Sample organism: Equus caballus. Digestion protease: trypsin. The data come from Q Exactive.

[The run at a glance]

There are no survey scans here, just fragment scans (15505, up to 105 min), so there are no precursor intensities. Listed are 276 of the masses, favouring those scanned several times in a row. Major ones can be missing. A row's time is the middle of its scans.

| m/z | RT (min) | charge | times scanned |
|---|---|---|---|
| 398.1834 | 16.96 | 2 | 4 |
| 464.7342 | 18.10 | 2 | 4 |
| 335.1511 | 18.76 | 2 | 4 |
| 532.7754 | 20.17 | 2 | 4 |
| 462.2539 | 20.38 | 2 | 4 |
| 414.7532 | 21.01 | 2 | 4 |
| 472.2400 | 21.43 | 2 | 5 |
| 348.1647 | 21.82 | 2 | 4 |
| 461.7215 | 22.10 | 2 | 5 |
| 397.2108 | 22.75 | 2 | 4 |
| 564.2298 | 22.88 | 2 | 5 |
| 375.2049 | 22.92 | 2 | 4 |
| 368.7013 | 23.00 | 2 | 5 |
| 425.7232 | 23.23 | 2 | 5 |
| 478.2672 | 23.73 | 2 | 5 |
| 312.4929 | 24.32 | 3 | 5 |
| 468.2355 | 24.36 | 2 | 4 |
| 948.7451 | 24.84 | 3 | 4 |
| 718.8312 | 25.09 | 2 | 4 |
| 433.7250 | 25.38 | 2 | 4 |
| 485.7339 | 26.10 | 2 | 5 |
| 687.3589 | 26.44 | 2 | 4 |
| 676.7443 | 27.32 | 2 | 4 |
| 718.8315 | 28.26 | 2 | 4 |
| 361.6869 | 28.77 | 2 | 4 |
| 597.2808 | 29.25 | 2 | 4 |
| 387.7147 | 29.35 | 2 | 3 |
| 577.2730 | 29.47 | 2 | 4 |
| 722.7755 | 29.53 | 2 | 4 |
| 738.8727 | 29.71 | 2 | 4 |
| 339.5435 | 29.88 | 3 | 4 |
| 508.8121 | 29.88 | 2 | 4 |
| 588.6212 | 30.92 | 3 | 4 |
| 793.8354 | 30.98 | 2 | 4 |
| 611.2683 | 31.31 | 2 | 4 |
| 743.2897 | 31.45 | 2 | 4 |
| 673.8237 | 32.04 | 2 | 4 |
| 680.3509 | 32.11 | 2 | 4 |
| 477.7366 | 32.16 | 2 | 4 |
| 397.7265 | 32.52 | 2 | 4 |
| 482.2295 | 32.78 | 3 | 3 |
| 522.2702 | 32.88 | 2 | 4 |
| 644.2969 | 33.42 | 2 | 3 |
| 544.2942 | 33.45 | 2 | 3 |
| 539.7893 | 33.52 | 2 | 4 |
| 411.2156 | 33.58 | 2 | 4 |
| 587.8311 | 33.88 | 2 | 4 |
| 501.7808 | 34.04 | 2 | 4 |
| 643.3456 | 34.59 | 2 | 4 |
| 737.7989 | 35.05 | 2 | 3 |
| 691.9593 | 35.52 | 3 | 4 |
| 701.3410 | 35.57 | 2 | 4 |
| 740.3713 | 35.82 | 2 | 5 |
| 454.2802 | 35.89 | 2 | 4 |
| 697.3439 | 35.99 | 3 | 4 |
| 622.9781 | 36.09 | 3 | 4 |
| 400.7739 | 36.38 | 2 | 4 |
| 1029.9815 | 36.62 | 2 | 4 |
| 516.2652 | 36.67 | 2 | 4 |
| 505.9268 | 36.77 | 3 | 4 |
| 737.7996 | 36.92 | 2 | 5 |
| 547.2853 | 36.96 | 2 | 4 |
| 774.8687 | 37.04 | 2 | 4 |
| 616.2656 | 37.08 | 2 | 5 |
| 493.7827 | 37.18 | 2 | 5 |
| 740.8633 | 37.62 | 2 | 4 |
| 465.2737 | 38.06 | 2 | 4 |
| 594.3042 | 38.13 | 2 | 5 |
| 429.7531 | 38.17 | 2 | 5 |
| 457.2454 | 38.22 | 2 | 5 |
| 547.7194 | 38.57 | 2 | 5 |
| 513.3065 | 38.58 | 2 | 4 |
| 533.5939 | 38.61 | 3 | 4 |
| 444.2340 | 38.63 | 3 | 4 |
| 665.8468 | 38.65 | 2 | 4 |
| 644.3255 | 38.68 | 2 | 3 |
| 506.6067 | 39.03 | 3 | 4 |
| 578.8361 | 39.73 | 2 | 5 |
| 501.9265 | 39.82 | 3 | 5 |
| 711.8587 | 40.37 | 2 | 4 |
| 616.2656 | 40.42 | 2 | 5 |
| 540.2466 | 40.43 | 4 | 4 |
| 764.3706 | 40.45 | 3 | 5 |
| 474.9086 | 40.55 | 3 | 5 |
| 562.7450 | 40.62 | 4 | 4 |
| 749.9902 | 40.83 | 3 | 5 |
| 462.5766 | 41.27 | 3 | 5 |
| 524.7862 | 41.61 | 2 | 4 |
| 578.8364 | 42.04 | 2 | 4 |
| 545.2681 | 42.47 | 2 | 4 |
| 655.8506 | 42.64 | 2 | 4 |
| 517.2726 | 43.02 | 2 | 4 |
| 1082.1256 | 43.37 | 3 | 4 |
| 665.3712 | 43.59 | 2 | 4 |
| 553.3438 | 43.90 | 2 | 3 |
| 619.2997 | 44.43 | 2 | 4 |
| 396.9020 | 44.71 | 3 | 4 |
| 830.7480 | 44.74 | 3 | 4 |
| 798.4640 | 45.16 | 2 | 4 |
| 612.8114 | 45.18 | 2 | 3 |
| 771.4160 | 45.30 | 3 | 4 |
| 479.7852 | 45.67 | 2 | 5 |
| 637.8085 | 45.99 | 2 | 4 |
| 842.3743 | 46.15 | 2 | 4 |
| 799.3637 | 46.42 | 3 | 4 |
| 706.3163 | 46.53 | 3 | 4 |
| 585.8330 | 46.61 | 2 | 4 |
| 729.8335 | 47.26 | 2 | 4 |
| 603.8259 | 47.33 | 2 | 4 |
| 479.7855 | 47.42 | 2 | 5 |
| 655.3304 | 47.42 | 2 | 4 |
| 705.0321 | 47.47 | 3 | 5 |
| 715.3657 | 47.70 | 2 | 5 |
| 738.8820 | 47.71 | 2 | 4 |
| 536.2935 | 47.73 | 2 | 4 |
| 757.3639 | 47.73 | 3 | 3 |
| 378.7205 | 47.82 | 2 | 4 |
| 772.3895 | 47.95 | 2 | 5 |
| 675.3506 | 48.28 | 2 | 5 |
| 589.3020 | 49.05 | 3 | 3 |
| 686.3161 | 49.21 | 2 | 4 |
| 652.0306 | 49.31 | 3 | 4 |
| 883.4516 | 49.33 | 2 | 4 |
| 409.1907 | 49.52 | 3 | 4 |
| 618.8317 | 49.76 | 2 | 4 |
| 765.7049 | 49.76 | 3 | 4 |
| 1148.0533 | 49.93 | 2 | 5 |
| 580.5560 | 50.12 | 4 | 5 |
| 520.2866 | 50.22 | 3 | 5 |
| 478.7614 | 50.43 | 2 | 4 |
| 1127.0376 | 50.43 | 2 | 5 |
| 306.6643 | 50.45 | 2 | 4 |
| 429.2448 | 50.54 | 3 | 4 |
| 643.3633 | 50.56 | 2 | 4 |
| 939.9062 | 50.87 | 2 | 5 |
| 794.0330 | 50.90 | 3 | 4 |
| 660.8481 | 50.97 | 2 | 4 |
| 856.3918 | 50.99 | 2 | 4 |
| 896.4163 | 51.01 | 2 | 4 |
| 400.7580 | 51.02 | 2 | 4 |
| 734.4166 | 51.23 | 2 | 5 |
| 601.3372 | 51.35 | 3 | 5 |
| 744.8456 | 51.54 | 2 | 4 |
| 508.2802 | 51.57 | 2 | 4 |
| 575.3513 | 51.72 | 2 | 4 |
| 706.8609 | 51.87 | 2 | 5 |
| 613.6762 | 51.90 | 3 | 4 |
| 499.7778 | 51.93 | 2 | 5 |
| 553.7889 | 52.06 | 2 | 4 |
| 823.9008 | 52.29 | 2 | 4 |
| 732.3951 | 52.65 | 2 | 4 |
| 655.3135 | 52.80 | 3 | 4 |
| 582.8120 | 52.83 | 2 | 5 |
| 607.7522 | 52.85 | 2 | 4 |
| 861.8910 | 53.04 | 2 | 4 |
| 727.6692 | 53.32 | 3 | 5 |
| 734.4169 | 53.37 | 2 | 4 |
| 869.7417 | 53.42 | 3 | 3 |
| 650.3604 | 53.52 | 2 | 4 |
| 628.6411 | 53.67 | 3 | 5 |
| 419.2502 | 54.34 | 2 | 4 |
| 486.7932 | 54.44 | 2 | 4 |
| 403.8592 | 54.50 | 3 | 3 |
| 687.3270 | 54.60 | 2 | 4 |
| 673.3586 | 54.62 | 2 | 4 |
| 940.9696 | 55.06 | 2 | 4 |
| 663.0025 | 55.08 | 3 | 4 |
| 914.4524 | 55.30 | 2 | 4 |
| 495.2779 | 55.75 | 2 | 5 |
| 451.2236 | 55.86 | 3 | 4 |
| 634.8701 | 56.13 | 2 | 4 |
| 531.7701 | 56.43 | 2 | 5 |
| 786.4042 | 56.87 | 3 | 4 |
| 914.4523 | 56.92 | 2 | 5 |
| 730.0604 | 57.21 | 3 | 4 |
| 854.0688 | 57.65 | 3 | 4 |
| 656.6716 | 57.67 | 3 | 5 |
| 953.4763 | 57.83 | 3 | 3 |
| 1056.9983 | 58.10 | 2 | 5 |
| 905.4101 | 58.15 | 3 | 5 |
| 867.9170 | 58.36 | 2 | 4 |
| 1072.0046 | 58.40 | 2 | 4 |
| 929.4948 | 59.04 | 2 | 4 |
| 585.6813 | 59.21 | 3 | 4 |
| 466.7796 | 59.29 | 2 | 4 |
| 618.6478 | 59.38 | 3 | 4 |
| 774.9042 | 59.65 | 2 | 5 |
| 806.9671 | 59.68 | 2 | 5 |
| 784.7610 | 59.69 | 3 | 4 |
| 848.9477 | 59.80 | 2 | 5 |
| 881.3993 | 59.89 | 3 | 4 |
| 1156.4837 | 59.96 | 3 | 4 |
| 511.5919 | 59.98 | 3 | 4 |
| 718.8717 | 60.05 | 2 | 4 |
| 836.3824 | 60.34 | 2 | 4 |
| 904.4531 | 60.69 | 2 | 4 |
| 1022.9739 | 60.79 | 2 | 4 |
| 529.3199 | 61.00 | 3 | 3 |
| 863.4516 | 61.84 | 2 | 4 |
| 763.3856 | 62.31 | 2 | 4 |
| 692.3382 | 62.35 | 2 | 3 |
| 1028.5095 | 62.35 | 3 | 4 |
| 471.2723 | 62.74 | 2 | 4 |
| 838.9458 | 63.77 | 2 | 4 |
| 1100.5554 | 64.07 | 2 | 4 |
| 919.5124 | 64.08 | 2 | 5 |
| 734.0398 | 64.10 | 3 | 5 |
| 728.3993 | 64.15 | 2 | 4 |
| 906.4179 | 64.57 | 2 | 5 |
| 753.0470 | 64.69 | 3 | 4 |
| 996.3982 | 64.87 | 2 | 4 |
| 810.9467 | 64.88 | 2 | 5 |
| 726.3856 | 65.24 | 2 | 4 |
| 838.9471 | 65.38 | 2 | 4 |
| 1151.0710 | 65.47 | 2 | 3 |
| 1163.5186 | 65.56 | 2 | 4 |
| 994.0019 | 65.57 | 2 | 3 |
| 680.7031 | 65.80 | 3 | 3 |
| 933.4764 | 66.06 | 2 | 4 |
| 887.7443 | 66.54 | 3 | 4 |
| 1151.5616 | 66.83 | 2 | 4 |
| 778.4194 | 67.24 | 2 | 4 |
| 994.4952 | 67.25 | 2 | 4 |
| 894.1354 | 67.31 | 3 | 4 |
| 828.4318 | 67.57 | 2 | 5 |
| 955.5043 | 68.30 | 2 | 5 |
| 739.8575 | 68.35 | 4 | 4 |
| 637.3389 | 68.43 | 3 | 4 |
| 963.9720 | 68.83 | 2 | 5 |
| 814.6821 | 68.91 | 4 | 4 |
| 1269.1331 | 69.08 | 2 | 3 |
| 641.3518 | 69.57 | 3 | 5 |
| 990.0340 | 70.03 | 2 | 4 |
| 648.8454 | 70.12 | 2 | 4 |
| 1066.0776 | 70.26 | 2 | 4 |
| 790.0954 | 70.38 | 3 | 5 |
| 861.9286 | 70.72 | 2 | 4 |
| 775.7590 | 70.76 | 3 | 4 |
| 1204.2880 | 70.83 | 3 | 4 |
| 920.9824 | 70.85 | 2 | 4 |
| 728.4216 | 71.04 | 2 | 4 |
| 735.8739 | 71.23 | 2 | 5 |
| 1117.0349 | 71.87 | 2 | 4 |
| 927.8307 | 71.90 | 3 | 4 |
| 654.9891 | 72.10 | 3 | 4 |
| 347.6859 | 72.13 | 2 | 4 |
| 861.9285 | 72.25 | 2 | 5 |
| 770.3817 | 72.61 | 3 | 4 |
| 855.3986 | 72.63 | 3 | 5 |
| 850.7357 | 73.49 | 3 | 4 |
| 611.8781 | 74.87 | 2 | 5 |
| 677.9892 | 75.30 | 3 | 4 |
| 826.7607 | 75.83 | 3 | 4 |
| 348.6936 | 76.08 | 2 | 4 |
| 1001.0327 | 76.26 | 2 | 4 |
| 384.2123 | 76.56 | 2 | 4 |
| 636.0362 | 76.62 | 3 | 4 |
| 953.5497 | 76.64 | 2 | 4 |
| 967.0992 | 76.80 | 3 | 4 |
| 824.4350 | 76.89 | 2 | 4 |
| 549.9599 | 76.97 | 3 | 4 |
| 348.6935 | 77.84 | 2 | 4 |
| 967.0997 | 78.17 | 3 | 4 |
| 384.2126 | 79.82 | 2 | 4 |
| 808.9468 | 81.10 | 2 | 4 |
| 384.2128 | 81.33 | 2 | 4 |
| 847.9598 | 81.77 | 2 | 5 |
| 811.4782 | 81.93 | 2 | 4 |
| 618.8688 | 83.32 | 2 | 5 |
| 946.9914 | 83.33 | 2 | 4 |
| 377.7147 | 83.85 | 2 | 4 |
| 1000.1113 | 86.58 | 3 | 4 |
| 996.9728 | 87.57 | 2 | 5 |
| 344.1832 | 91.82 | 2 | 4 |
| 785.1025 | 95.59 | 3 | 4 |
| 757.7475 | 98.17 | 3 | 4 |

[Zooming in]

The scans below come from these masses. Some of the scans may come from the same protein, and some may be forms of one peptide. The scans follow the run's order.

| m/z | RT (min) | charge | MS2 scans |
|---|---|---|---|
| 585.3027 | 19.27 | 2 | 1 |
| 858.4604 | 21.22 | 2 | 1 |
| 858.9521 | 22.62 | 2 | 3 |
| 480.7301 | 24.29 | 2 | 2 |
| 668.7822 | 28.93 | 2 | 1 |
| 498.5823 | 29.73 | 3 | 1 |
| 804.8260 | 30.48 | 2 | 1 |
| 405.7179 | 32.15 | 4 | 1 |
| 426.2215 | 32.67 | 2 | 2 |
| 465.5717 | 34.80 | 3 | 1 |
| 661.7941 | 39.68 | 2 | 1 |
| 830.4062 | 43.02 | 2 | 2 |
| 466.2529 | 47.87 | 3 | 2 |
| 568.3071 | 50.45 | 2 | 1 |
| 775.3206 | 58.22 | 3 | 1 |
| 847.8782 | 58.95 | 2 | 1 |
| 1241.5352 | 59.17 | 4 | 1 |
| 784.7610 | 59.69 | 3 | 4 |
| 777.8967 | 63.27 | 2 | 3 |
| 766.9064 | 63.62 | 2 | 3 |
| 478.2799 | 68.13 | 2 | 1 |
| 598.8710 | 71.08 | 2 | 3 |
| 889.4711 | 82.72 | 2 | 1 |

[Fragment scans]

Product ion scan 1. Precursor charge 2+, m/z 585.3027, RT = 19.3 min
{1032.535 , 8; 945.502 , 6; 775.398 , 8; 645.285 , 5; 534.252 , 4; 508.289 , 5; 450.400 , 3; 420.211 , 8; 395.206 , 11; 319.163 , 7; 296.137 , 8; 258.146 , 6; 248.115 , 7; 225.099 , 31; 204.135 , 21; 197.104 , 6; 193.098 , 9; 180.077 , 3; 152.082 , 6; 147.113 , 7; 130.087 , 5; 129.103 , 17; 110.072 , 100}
Assignments:
110.07: Imm-H
225.10: b(2)
204.14: y(2)
129.10: y(1)-H2O
395.21: b(4)
296.14: b(3)
1032.54: y(10)
775.40: y(7)
420.21: y(4)
319.16: y(3)
147.11: y(1)
197.10: a(2)
945.50: y(9)
258.15: int(SAV)
130.09: y(1)-NH3
508.29: b(5)
645.29: y(6)-NH3
534.25: y(5)
Suggested sequence: HSAVLQNTDGK
Probability correct: 99%

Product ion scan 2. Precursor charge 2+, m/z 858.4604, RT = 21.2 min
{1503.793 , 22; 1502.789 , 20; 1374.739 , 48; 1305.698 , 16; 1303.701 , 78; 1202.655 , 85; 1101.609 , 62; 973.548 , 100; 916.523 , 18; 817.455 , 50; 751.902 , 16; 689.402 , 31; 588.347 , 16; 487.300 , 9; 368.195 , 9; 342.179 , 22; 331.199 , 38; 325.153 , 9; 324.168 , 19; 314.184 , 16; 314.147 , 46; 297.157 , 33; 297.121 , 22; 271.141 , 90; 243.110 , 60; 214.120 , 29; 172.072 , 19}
Assignments:
973.55: y(9)
271.14: b(3)
1202.66: y(11)
1303.70: y(12)
1101.61: y(10)
243.11: int(NGA)
817.46: y(7)
1374.74: y(13)
314.15: int(NGAA)
331.20: y(3)
689.40: y(6)
214.12: b(2)
342.18: b(4)
1503.79: y(15) iso1
1502.79: y(15)
324.17: b(4)-H2O
172.07: int(NG)
916.52: y(8)
588.35: y(5)
751.90: y(15)^2+
314.18: a(4)
325.15: b(4)-NH3
487.30: y(4)
Suggested sequence: VNGAATTQGVQTTRPSK
Probability correct: 99%

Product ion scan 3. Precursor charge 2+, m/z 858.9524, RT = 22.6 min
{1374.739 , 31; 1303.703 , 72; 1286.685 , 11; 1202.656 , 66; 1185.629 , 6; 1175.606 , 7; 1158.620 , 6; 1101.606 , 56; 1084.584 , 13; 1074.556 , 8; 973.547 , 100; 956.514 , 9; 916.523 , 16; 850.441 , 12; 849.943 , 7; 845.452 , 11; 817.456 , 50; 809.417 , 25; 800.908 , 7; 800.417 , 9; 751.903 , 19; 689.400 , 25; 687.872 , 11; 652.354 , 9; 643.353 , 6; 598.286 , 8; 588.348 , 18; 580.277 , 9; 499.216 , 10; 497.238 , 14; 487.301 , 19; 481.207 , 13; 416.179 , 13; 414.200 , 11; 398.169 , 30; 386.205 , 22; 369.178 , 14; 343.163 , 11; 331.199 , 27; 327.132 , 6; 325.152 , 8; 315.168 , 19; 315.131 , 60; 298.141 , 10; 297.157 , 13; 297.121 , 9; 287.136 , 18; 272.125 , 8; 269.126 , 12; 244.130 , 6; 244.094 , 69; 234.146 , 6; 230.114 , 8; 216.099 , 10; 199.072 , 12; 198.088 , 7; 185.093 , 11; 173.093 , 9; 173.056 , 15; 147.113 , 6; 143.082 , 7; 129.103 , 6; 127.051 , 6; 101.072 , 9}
Compared with scan 2, this peptide measures about 0.98 Da heavier. Recurring here: that scan's y(7), y(8), y(9), y(10), y(11), y(12), y(13) and y(15)^2+. Moved by the same mass: scan 2's b(3) to 272.13, b(4) to 343.16.
Assignments:
973.55: y(9)
1303.70: y(12)
244.09: int(N[Deamidated]GA)
1202.66: y(11)
315.13: int(N[Deamidated]GAA)
1101.61: y(10)
817.46: y(7)
1374.74: y(13)
331.20: y(3)
809.42: y(16)^2+
689.40: y(6)
386.21: a(5)
751.90: y(15)^2+
487.30: y(4)
315.17: a(4)
287.14: int(TQG)
588.35: y(5)
916.52: y(8)
173.06: int(N[Deamidated]G)
497.24: b(6)-H2O
1084.58: y(10)-NH3
850.44: precursor-NH3^2+
269.13: int(TQG-H2O)
1286.69: y(12)-NH3
343.16: b(4)
185.09: int(PS)
414.20: b(5)
687.87: y(13)^2+
652.35: y(12)^2+
101.07: Imm-Q
956.51: y(9)-NH3
173.09: int(AT)
230.11: int(TQ)
272.13: b(3)
598.29: b(7)-H2O
325.15: b(4)-H2O
143.08: int(AA)
849.94: precursor-H2O^2+
800.91: y(16)-NH3^2+
244.13: a(3)
147.11: y(1)
129.10: y(1)-H2O
1185.63: y(11)-NH3
643.35: y(12)-H2O^2+
234.15: y(2)
Suggested sequence: VN[Deamidated]GAATTQGVQTTRPSK
Probability correct: 99%

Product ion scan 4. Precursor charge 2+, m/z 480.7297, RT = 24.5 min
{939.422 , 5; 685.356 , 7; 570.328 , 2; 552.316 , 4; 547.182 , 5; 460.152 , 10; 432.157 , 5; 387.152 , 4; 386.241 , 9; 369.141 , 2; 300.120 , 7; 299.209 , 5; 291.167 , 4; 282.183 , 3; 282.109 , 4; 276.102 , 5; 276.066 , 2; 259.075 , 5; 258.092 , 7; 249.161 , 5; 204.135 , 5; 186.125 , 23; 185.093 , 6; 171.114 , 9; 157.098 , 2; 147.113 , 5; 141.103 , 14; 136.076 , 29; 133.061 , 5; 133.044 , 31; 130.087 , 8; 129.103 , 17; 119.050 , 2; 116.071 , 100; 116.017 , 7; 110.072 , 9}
Assignments:
116.07: y(1)
133.04: Imm-C(cam)
186.13: b(1)
460.15: y(4)-H2O
386.24: b(3)
300.12: int(PSD)
685.36: b(6)
258.09: y(2)-H2O
185.09: int(SP)
276.10: y(2)
299.21: b(2)
282.11: int(PSD-H2O)
387.15: int(SPSD)
552.32: b(5)-H2O
282.18: b(2)-NH3
570.33: b(5)
157.10: int(SP-CO)
276.07: int(DC[Carbamidomethyl])
Suggested sequence: [Carbamidomethyl]-KLSPSDC[Carbamidomethyl]P
Probability correct: 90%

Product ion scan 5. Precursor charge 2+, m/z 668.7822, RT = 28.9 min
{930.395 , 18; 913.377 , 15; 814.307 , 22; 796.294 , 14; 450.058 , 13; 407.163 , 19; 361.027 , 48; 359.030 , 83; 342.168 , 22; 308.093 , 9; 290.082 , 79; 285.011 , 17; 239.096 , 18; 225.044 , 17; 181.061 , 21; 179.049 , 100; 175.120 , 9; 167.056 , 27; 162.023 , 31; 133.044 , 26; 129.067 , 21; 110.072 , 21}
Assignments:
179.05: y(1)
290.08: y(2)-H2O
133.04: Imm-C(cam)
814.31: b(7)-NH3
110.07: Imm-H
407.16: y(3)
930.40: b(8)
913.38: b(8)-NH3
308.09: y(2)
Suggested sequence: QEYGHSEVVEC[Carbamidomethyl]
Probability correct: 85%

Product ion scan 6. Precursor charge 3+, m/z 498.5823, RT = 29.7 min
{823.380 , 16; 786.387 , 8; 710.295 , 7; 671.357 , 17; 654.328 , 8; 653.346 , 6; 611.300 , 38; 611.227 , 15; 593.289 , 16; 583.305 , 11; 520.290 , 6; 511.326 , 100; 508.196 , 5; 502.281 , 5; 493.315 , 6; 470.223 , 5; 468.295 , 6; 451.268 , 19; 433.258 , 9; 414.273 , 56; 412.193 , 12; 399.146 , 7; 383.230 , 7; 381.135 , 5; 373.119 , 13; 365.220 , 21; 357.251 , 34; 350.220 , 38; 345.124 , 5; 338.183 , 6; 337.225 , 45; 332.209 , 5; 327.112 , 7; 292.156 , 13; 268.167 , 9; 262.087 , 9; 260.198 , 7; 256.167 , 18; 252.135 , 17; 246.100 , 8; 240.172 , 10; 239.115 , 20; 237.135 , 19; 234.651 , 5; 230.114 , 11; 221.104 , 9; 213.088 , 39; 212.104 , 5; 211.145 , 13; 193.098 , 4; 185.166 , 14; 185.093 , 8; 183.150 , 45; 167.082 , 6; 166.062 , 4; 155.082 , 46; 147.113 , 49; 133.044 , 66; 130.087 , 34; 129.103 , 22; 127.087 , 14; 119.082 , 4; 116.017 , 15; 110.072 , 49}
Assignments:
511.33: y(5)
133.04: Imm-C(cam)
414.27: y(4)
110.07: Imm-H
147.11: y(1)
155.08: int(PG)
183.15: int(PI-CO)
213.09: int(PD)
611.30: b(5)
350.22: b(3)
130.09: y(1)-NH3
357.25: y(3)
129.10: y(1)-H2O
365.22: int(PGPI)
239.12: int(HT)
237.14: int(VH)
451.27: b(4)
256.17: y(5)^2+
252.14: int(PGP)
671.36: y(6)
823.38: b(7)
593.29: b(5)-H2O
127.09: int(PG-CO)
185.17: a(2)
211.15: int(PI)
373.12: int(C[Carbamidomethyl]PD)
412.19: b(7)^2+
583.31: a(5)
433.26: b(4)-H2O
262.09: int(TC[Carbamidomethyl])
221.10: int(HT-H2O)
268.17: int(GPI)
786.39: y(7)
185.09: int(PD-CO)
654.33: y(6)-NH3
399.15: int(HTC[Carbamidomethyl])
260.20: y(2)
338.18: int(VHT)
332.21: b(3)-H2O
381.14: int(HTC[Carbamidomethyl]-H2O)
Suggested sequence: IVHTC[Carbamidomethyl]PDC[Carbamidomethyl]PGPIK
Probability correct: 99%

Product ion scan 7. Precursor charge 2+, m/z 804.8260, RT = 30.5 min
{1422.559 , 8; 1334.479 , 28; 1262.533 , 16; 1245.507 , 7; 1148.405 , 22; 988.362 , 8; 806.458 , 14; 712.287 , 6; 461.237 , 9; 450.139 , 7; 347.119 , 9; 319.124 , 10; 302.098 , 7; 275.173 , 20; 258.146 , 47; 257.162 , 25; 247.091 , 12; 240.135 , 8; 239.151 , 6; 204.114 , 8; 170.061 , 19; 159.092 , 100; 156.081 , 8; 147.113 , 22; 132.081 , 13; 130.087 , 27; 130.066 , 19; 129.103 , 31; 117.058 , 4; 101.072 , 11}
Assignments:
159.09: Imm-W
258.15: y(2)-NH3
129.10: y(1)-H2O
1334.48: b(11)
130.09: y(1)-NH3
257.16: y(2)-H2O
147.11: y(1)
1148.41: b(9)
275.17: y(2)
1262.53: y(11)
101.07: Imm-Q
319.12: a(2)
347.12: b(2)
461.24: y(4)
1422.56: y(12)
1245.51: y(11)-NH3
Suggested sequence: WC[Carbamidomethyl]GTTQNYDADQK and a sodium ion in place of a proton (+21.982 Da), position not fixed by the fragments
Probability correct: 40%

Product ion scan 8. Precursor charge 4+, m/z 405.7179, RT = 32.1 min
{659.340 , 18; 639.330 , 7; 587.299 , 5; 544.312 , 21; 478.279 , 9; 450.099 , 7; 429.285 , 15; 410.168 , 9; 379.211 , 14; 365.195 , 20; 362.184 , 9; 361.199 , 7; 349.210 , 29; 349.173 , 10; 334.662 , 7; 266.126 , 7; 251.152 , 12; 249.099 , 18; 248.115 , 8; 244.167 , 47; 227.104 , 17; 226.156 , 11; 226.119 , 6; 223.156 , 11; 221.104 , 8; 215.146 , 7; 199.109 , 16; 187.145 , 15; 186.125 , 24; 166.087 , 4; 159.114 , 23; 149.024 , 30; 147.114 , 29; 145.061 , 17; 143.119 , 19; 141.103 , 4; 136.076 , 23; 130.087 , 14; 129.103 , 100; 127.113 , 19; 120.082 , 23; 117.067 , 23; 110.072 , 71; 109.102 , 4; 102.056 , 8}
Assignments:
129.10: y(1)-H2O
110.07: Imm-H
244.17: y(2)
147.11: y(1)
117.07: a(2)
544.31: y(5)
365.20: int(VQH)
659.34: y(6)
145.06: b(2)
429.29: y(4)
379.21: int(QHL)
130.09: y(1)-NH3
226.16: y(2)-H2O
478.28: int(VQHL)
102.06: Imm-E
215.15: y(4)^2+
226.12: b(3)-H2O
Suggested sequence: GSVQHLPELDDGKPK
Probability correct: 90%

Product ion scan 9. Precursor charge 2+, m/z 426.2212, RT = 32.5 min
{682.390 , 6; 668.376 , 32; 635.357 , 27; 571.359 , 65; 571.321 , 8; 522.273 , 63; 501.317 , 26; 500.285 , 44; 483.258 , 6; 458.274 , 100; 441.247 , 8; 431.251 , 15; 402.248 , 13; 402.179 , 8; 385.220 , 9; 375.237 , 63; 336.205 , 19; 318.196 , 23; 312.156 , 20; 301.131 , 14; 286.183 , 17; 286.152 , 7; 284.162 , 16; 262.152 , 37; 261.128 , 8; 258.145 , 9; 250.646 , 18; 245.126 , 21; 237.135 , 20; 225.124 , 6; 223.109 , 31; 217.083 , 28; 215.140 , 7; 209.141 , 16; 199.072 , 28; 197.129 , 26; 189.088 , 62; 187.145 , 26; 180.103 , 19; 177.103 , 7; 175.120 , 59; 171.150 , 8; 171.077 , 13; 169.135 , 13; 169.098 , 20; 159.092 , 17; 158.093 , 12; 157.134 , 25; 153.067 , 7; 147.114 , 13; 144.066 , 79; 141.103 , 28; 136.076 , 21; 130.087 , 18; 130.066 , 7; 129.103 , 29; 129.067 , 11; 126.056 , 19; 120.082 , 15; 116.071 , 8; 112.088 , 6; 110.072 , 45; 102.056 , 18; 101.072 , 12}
Assignments:
458.27: y(4)-CH4SO
571.36: y(5)-CH4SO
375.24: y(3)
522.27: y(4)
189.09: a(2)
175.12: y(1)
262.15: y(2)
217.08: b(2)
199.07: b(2)-H2O
635.36: y(5)
245.13: y(2)-NH3
312.16: b(3)-H2O
158.09: y(1)-NH3
112.09: Imm-R-NH3
Suggested sequence: DTLM[Oxidation]ISR
Probability correct: 90%

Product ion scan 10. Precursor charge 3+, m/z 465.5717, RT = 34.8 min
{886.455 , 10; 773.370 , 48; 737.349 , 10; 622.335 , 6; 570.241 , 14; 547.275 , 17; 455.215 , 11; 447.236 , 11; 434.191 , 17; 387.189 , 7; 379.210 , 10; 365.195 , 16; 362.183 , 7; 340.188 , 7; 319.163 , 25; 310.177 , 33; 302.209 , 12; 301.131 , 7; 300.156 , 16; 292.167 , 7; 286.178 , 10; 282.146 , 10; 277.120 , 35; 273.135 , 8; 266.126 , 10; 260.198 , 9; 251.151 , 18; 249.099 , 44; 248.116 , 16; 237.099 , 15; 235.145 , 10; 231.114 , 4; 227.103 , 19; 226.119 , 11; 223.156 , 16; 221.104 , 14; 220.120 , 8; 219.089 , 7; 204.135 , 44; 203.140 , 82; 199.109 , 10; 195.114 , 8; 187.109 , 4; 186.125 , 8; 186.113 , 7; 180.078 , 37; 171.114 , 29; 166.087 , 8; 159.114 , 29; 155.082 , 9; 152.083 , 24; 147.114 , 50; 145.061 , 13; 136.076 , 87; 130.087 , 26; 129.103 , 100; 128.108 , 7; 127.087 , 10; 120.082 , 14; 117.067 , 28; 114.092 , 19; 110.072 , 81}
Relative to scan 8, this peptide measures about 225.15 Da lighter. The peaks in common include scan 8's b(2) and y(1). Moved by the same mass: that scan's y(4) to 204.14 (y(2) here), y(5) to 319.16 (y(3) here), y(6) to 434.19 (y(4) here).
Assignments:
129.10: y(1)-H2O
110.07: Imm-H
147.11: y(1)
773.37: y(7)
204.14: y(2)
117.07: a(2)
130.09: y(1)-NH3
319.16: y(3)
434.19: y(4)
547.28: y(5)
365.20: int(VQH)
570.24: int(PELDD)
145.06: b(2)
226.12: b(3)-H2O
455.22: int(PELD)
886.46: y(8)
379.21: int(QHL)
186.13: y(2)-H2O
387.19: y(7)^2+
340.19: int(LPE)
622.34: b(6)
187.11: y(2)-NH3
Suggested sequence: GSVQHLPELDDGK
Probability correct: 99%

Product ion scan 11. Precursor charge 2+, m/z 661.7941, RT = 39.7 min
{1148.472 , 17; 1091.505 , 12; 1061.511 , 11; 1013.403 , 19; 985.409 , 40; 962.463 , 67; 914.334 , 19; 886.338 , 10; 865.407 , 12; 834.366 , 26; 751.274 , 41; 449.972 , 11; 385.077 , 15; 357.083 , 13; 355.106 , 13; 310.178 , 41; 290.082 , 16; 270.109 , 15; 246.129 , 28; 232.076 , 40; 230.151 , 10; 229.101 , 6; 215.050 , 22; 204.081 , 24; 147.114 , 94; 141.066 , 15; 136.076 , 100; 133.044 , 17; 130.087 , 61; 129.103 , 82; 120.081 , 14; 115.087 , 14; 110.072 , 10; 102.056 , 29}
Assignments:
136.08: Imm-Y
147.11: y(1)
129.10: y(1)-H2O
962.46: y(8)
130.09: y(1)-NH3
310.18: y(2)
751.27: b(7)
232.08: b(2)
985.41: a(9)
102.06: Imm-E
204.08: a(2)
914.33: b(8)
1013.40: b(9)
133.04: Imm-C(cam)
290.08: int(C[Carbamidomethyl]E)
865.41: y(7)
1091.51: y(9)
886.34: a(8)
Suggested sequence: AC[Carbamidomethyl]EPGVDYVYK and a sodium ion in place of a proton (+21.982 Da), position not fixed by the fragments
Probability correct: 90%

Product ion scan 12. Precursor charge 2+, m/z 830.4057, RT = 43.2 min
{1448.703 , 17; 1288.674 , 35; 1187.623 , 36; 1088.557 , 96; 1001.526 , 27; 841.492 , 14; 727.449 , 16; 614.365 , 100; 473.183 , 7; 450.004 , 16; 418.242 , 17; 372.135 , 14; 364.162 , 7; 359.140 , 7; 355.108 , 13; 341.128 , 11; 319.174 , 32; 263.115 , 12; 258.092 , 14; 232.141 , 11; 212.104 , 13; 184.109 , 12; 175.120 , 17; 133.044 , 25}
Assignments:
614.37: y(6)
1088.56: y(10)
1187.62: y(11)
1288.67: y(12)
319.17: y(3)
1001.53: y(9)
133.04: Imm-C(cam)
418.24: y(4)
1448.70: y(13)
175.12: y(1)
727.45: y(7)
258.09: int(PC[Carbamidomethyl])
841.49: y(8)
372.14: b(3)
355.11: b(3)-NH3
212.10: b(2)
184.11: a(2)
232.14: y(2)
341.13: int(PC[Carbamidomethyl]T-H2O)
359.14: int(PC[Carbamidomethyl]T)
473.18: b(4)
Suggested sequence: NPC[Carbamidomethyl]TVSC[Carbamidomethyl]NIPVVSGR
Probability correct: 99%

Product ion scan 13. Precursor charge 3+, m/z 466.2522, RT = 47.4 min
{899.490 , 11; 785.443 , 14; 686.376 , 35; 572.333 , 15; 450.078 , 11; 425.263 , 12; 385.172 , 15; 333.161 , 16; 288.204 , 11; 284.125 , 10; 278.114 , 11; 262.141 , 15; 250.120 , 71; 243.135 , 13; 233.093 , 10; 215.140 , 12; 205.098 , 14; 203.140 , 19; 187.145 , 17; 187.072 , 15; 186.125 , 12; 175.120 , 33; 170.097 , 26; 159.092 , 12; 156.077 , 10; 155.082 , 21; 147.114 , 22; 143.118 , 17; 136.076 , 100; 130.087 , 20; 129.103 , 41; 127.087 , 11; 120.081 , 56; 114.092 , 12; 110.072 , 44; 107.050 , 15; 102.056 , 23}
Assignments:
120.08: Imm-F
110.07: Imm-H
686.38: y(5)
175.12: y(1)
102.06: Imm-E
155.08: b(2)
572.33: y(4)
385.17: b(4)
785.44: y(6)
425.26: y(3)
127.09: a(2)
288.20: y(2)
899.49: y(7)
284.13: b(3)
Suggested sequence: PGETLNVNFHLR
Probability correct: 99%

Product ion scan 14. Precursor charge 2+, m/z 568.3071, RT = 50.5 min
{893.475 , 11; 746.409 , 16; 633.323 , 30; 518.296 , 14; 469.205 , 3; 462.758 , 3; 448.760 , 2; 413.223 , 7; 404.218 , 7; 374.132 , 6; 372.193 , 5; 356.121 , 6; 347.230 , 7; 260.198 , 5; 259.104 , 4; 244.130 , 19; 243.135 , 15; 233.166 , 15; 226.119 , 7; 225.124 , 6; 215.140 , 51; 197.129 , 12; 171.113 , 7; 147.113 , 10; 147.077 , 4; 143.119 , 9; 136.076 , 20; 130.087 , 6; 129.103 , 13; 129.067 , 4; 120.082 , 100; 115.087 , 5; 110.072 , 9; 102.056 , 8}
Assignments:
120.08: Imm-F
215.14: a(2)
633.32: y(6)
746.41: y(7)
243.14: b(2)
518.30: y(5)
129.10: y(1)-H2O
893.48: y(8)
147.11: y(1)
102.06: a(1)
347.23: y(3)
130.09: y(1)-NH3
225.12: b(2)-H2O
374.13: int(DGNS)
372.19: b(3)-H2O
260.20: y(2)
259.10: int(GNS)
Suggested sequence: ELFLDGNSIK
Probability correct: 99%

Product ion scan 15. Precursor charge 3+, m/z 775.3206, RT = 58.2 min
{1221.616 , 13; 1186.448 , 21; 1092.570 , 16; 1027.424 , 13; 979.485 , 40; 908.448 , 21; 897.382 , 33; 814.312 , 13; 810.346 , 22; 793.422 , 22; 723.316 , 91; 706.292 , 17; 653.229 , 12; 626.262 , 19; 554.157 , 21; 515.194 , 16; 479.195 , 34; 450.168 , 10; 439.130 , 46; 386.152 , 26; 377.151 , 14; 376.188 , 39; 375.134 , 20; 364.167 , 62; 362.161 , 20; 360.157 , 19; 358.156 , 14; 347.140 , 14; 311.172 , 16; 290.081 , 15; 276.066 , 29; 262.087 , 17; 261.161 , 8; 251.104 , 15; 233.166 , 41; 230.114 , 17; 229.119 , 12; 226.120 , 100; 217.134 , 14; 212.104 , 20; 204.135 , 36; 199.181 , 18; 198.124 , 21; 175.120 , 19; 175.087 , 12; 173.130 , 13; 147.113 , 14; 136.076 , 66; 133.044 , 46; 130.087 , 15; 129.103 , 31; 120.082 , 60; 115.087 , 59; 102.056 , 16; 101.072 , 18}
Assignments:
226.12: int(PQ)
723.32: y(6)
136.08: Imm-Y
364.17: y(3)
120.08: Imm-F
133.04: Imm-C(cam)
439.13: int(DYC[Carbamidomethyl])
233.17: a(2)
376.19: b(3)
204.14: y(2)
479.20: y(4)
897.38: y(8)
129.10: y(1)-H2O
276.07: int(C[Carbamidomethyl]D)
386.15: int(PQC[Carbamidomethyl])
810.35: y(7)
554.16: int(DYC[Carbamidomethyl]D)
1186.45: y(10)
198.12: int(PQ-CO)
362.16: y(6)^2+
375.13: int(C[Carbamidomethyl]DV)
360.16: int(PFD)
626.26: y(5)
101.07: Imm-Q
262.09: int(C[Carbamidomethyl]E-CO)
706.29: y(12)^2+
515.19: int(PQC[Carbamidomethyl]E)
102.06: Imm-E
130.09: y(1)-NH3
290.08: int(C[Carbamidomethyl]E)
347.14: y(3)-NH3
147.11: y(1)
814.31: b(6)
261.16: b(2)
Suggested sequence: LFDYC[Carbamidomethyl]DVPQC[Carbamidomethyl]ESSPFDC[Carbamidomethyl]GK
Probability correct: 99%

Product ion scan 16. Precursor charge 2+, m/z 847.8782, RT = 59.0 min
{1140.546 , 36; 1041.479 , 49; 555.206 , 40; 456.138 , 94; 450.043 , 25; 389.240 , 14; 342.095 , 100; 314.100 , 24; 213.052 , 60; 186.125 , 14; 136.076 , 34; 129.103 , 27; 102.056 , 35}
Assignments:
342.10: b(3)
456.14: b(4)
213.05: b(2)
1041.48: y(9)
555.21: b(5)
1140.55: y(10)
102.06: Imm-E
136.08: Imm-Y
129.10: y(1)-H2O
314.10: a(3)
389.24: y(3)
Suggested sequence: DN[Ammonia-loss]ENVVGEYSSELEK
Probability correct: 40%

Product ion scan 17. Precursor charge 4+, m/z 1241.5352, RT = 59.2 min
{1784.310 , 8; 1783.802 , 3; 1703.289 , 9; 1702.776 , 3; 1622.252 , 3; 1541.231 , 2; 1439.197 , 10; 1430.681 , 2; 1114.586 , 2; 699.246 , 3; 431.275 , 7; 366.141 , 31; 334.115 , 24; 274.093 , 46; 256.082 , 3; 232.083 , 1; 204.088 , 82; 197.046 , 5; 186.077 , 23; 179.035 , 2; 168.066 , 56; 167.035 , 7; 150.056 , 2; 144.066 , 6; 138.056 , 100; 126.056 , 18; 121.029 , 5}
Assignments: none made
Suggested sequence: no confident match

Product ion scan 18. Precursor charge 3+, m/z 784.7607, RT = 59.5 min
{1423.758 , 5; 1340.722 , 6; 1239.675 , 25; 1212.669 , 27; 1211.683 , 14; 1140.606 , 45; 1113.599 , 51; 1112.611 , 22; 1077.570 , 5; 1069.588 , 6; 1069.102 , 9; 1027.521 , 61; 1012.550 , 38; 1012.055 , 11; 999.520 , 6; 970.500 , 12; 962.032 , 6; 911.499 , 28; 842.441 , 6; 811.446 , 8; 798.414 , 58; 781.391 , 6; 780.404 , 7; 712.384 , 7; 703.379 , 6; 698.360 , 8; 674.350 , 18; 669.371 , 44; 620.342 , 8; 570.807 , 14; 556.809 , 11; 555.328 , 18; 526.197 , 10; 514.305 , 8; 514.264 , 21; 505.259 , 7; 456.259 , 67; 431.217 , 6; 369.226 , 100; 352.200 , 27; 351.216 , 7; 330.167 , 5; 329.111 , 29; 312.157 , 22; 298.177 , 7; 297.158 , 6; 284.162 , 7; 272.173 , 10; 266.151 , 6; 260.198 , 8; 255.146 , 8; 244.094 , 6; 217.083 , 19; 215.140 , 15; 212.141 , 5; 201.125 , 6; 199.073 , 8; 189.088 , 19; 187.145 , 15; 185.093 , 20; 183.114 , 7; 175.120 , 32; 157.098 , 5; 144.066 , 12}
Assignments:
369.23: y(3)
456.26: y(4)
1027.52: b(10)
798.41: y(7)
1113.60: y(10)
1140.61: b(11)
669.37: y(6)
1012.55: y(9)
175.12: y(1)
911.50: y(8)
352.20: y(3)-NH3
1212.67: y(11)
1239.68: b(12)
1112.61: a(11)
312.16: b(3)-H2O
514.26: b(10)^2+
185.09: int(SP)
217.08: b(2)
189.09: a(2)
674.35: b(6)
555.33: y(5)
215.14: int(TL)
187.15: int(TL-CO)
570.81: b(11)^2+
1211.68: a(12)
970.50: b(9)
1012.06: y(19)^2+
272.17: y(2)
620.34: b(12)^2+
199.07: b(2)-H2O
255.15: y(2)-NH3
712.38: b(14)-H2O^2+
505.26: b(10)-H2O^2+
284.16: int(VSP)
183.11: int(VT-H2O)
351.22: y(3)-H2O
780.40: y(7)-H2O
266.15: int(VSP-H2O)
842.44: b(8)
781.39: y(7)-NH3
1340.72: b(13)
999.52: a(10)
201.13: int(VT)
431.22: b(4)
297.16: int(PAQ)
244.09: int(EN)
157.10: int(SP-CO)
1423.76: b(14)-H2O
330.17: b(3)
Suggested sequence: DTLTSRPAQGIVTTLENVSPPR
Probability correct: 99%

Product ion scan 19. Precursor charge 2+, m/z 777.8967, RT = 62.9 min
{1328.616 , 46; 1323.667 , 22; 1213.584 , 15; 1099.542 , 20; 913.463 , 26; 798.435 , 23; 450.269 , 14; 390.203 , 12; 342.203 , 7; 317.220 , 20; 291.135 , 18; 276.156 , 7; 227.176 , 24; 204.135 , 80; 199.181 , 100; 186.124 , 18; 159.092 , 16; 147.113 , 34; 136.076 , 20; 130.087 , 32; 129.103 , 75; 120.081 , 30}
Assignments:
199.18: a(2)
204.14: y(2)
129.10: y(1)-H2O
1328.62: y(12)
147.11: y(1)
130.09: y(1)-NH3
913.46: y(9)
227.18: b(2)
317.22: y(3)
1099.54: y(10)
186.12: y(2)-H2O
159.09: Imm-W
1213.58: y(11)
342.20: b(3)
Suggested sequence: LLDNWDSLGTTLGK plus a sodium ion in place of a proton (+21.982 Da), site not determined
Probability correct: 90%

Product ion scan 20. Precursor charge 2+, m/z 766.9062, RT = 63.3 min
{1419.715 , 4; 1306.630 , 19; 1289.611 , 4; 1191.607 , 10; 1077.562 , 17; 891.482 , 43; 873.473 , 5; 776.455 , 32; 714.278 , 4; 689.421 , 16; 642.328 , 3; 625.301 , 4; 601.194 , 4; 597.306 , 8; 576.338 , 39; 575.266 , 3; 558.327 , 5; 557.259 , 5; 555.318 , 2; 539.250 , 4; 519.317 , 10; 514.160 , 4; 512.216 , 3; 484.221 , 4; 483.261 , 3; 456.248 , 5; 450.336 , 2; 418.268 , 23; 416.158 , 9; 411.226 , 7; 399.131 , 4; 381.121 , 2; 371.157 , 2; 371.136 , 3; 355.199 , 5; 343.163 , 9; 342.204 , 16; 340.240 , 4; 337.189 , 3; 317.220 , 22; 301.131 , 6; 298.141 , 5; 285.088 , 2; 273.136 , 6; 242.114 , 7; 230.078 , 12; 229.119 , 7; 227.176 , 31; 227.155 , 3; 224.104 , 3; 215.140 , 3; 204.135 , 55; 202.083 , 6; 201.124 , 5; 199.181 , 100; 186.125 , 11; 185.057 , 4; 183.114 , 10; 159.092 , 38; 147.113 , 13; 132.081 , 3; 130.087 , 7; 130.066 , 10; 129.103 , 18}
Compared with scan 19, this peptide measures about 21.98 Da lighter. The peaks in common include scan 19's b(2), b(3), y(1), y(2) and y(3). Shifted by that mass: that scan's y(9) to 891.48, y(10) to 1077.56, y(11) to 1191.61, y(12) to 1306.63.
Assignments:
199.18: a(2)
204.14: y(2)
891.48: y(9)
576.34: y(6)
159.09: Imm-W
776.46: y(8)
227.18: b(2)
418.27: y(4)
317.22: y(3)
1306.63: y(12)
129.10: y(1)-H2O
1077.56: y(10)
342.20: b(3)
689.42: y(7)
147.11: y(1)
230.08: int(DN)
186.13: y(2)-H2O
183.11: int(SL-H2O)
1191.61: y(11)
519.32: y(5)
343.16: int(LDN)
416.16: int(DNW)
130.09: y(1)-NH3
229.12: int(LD)
202.08: int(DN-CO)
301.13: int(NW)
273.14: int(NW-CO)
558.33: y(6)-H2O
873.47: y(9)-H2O
456.25: b(4)
201.12: int(SL)
1289.61: y(12)-NH3
625.30: b(5)-NH3
1419.72: y(13)
642.33: b(5)
215.14: int(TL)
Suggested sequence: LLDNWDSLGTTLGK
Probability correct: 99%

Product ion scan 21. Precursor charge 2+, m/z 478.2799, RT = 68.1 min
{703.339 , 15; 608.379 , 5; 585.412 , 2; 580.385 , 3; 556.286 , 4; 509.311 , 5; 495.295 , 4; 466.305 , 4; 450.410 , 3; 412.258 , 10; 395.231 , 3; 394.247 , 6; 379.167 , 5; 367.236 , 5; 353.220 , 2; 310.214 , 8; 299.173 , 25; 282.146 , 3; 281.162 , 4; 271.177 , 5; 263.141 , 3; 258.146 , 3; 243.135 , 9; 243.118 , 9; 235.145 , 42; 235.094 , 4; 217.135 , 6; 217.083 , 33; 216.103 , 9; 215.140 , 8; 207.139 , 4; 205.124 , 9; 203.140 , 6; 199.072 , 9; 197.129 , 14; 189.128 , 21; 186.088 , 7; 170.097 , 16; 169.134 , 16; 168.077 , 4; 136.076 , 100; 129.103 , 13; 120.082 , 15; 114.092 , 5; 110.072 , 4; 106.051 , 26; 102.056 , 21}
Assignments:
217.08: y(2)-H2O
106.05: y(1)
299.17: b(3)
102.06: Imm-E
412.26: b(4)
310.21: int(LPV)
186.09: b(2)
394.25: b(4)-H2O
509.31: b(5)
608.38: b(6)
271.18: a(3)
235.09: y(2)
281.16: b(3)-H2O
168.08: b(2)-H2O
580.39: a(6)
282.15: b(3)-NH3
395.23: b(4)-NH3
Suggested sequence: QGLLPVLES
Probability correct: 99%

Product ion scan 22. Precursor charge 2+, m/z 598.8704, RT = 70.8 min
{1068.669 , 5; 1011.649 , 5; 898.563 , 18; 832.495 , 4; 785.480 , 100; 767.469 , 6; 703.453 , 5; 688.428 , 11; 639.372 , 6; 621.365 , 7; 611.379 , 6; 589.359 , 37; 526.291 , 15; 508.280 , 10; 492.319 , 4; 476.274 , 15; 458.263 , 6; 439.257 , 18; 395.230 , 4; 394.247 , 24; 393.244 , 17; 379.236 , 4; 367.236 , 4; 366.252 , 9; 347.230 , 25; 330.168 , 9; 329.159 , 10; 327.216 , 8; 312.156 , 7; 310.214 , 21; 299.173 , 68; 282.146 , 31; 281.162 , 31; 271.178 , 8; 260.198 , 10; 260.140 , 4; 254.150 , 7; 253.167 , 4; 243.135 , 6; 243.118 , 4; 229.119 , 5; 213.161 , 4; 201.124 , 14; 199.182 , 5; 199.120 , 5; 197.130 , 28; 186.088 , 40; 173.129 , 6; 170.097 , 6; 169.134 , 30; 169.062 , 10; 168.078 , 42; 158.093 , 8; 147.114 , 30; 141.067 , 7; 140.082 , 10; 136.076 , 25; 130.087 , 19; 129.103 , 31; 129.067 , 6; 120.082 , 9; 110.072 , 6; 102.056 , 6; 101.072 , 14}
Against scan 21, the neutral mass is about 241.18 Da heavier. Shared peaks include scan 21's b(2) and b(3). Moved by the same mass: scan 21's y(1) to 347.23 (y(3) here), y(2) to 476.27 (y(4) here).
Assignments:
785.48: y(7)
299.17: b(3)
168.08: b(2)-H2O
186.09: b(2)
589.36: y(5)
281.16: b(3)-H2O
129.10: y(1)-H2O
282.15: b(3)-NH3
169.13: int(PV-CO)
147.11: y(1)
197.13: int(PV)
347.23: y(3)
394.25: b(4)-H2O
310.21: int(LPV)
130.09: y(1)-NH3
898.56: y(8)
439.26: int(PVLE)
393.24: y(7)^2+
526.29: int(PVLES)
476.27: y(4)
101.07: a(1)
201.12: int(SL)
688.43: y(6)
169.06: b(2)-NH3
260.20: y(2)
330.17: int(LES)
158.09: a(2)
271.18: a(3)
312.16: int(LES-H2O)
767.47: y(7)-H2O
173.13: int(SL-CO)
458.26: y(4)-H2O
639.37: int(PVLESL)
102.06: Imm-E
243.14: int(LE)
1011.65: y(9)
1068.67: y(10)
703.45: b(7)-H2O
832.50: b(8)-H2O
395.23: b(4)-NH3
213.16: int(VL)
Suggested sequence: QGLLPVLESLK
Probability correct: 99%

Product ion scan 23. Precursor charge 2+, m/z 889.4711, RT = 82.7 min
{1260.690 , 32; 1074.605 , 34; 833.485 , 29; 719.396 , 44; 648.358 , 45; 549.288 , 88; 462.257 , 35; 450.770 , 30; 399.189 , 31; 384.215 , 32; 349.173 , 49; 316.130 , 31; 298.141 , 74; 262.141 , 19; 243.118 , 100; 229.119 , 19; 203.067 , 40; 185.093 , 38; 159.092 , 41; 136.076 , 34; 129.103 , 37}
Assignments:
549.29: y(5)
298.14: b(3)-H2O
349.17: y(3)
648.36: y(6)
719.40: y(7)
159.09: Imm-W
203.07: b(2)
129.10: y(1)-H2O
462.26: y(4)
1074.61: y(10)
1260.69: y(11)
399.19: b(4)-H2O
316.13: int(WE)
262.14: y(2)
Suggested sequence: DSITTWEILAVSLSDK
Probability correct: 99%

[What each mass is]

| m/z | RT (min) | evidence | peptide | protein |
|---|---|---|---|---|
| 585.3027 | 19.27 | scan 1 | HSAVLQNTDGK | Transferrin (F6PKE1) |
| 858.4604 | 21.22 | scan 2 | VNGAATTQGVQTTRPSK | a variant or close relative of IGL |
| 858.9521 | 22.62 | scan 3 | VN[Deamidated]GAATTQGVQTTRPSK | a variant or close relative of IGL |
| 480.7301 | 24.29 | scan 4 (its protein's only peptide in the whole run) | [Carbamidomethyl]-KLSPSDC[Carbamidomethyl]P | Ig-like domain-containing protein (A0A9L0SVH0) (rests on one peptide) |
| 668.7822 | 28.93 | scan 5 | QEYGHSEVVEC[Carbamidomethyl] | CFH |
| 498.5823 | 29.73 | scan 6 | IVHTC[Carbamidomethyl]PDC[Carbamidomethyl]PGPIK | FETUB |
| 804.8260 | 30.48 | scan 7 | WC[Carbamidomethyl]GTTQNYDADQK, carrying a sodium ion in place of a proton (+21.982 Da) at an undetermined site (only a guess) | FN1, if the peptide is right |
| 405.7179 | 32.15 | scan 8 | GSVQHLPELDDGKPK | FETUB |
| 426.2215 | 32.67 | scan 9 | DTLM[Oxidation]ISR | - |
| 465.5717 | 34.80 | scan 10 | GSVQHLPELDDGK | FETUB |
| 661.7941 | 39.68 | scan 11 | AC[Carbamidomethyl]EPGVDYVYK with a sodium ion in place of a proton (+21.982 Da) (unlocalised) | Complement C3 (A0A9L0RG95) |
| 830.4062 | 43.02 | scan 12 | NPC[Carbamidomethyl]TVSC[Carbamidomethyl]NIPVVSGR | FGB |
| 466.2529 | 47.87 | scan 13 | PGETLNVNFHLR | Complement C3 (A0A9L0RG95) |
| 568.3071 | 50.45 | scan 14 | ELFLDGNSIK | CPN2 |
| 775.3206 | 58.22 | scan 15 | LFDYC[Carbamidomethyl]DVPQC[Carbamidomethyl]ESSPFDC[Carbamidomethyl]GK | PLG |
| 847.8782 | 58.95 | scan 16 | DN[Ammonia-loss]ENVVGEYSSELEK (only a guess) | FGB, if the peptide is right |
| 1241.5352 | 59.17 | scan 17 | unknown | - |
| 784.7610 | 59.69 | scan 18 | DTLTSRPAQGIVTTLENVSPPR | FN1 |
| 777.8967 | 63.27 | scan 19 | LLDNWDSLGTTLGK with a sodium ion in place of a proton (+21.982 Da) (unlocalised) | APOA1 |
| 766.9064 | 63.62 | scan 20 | LLDNWDSLGTTLGK | APOA1 |
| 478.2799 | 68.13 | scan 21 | QGLLPVLES | APOA1 |
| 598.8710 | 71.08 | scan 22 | QGLLPVLESLK | APOA1 |
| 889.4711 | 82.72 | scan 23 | DSITTWEILAVSLSDK | Complement C3 (A0A9L0RG95) |

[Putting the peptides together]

- Scans 6, 8 and 10: 3 peptides of Fetuin B (FETUB, F6RRV1). These scans cover residues 151-163 and 288-302 of its 371 residues.
- Scans 11, 13 and 23: 3 peptides of Complement C3 (C3, A0A9L0RG95). These scans cover residues 539-550, 870-885 and 1609-1619 of its 1736 residues.
- Scans 19, 20, 21 and 22: 3 peptides of Apolipoprotein A-I (APOA1, A0A9L0RR06). These scans cover residues 69-82 and 224-234 of its 251 residues.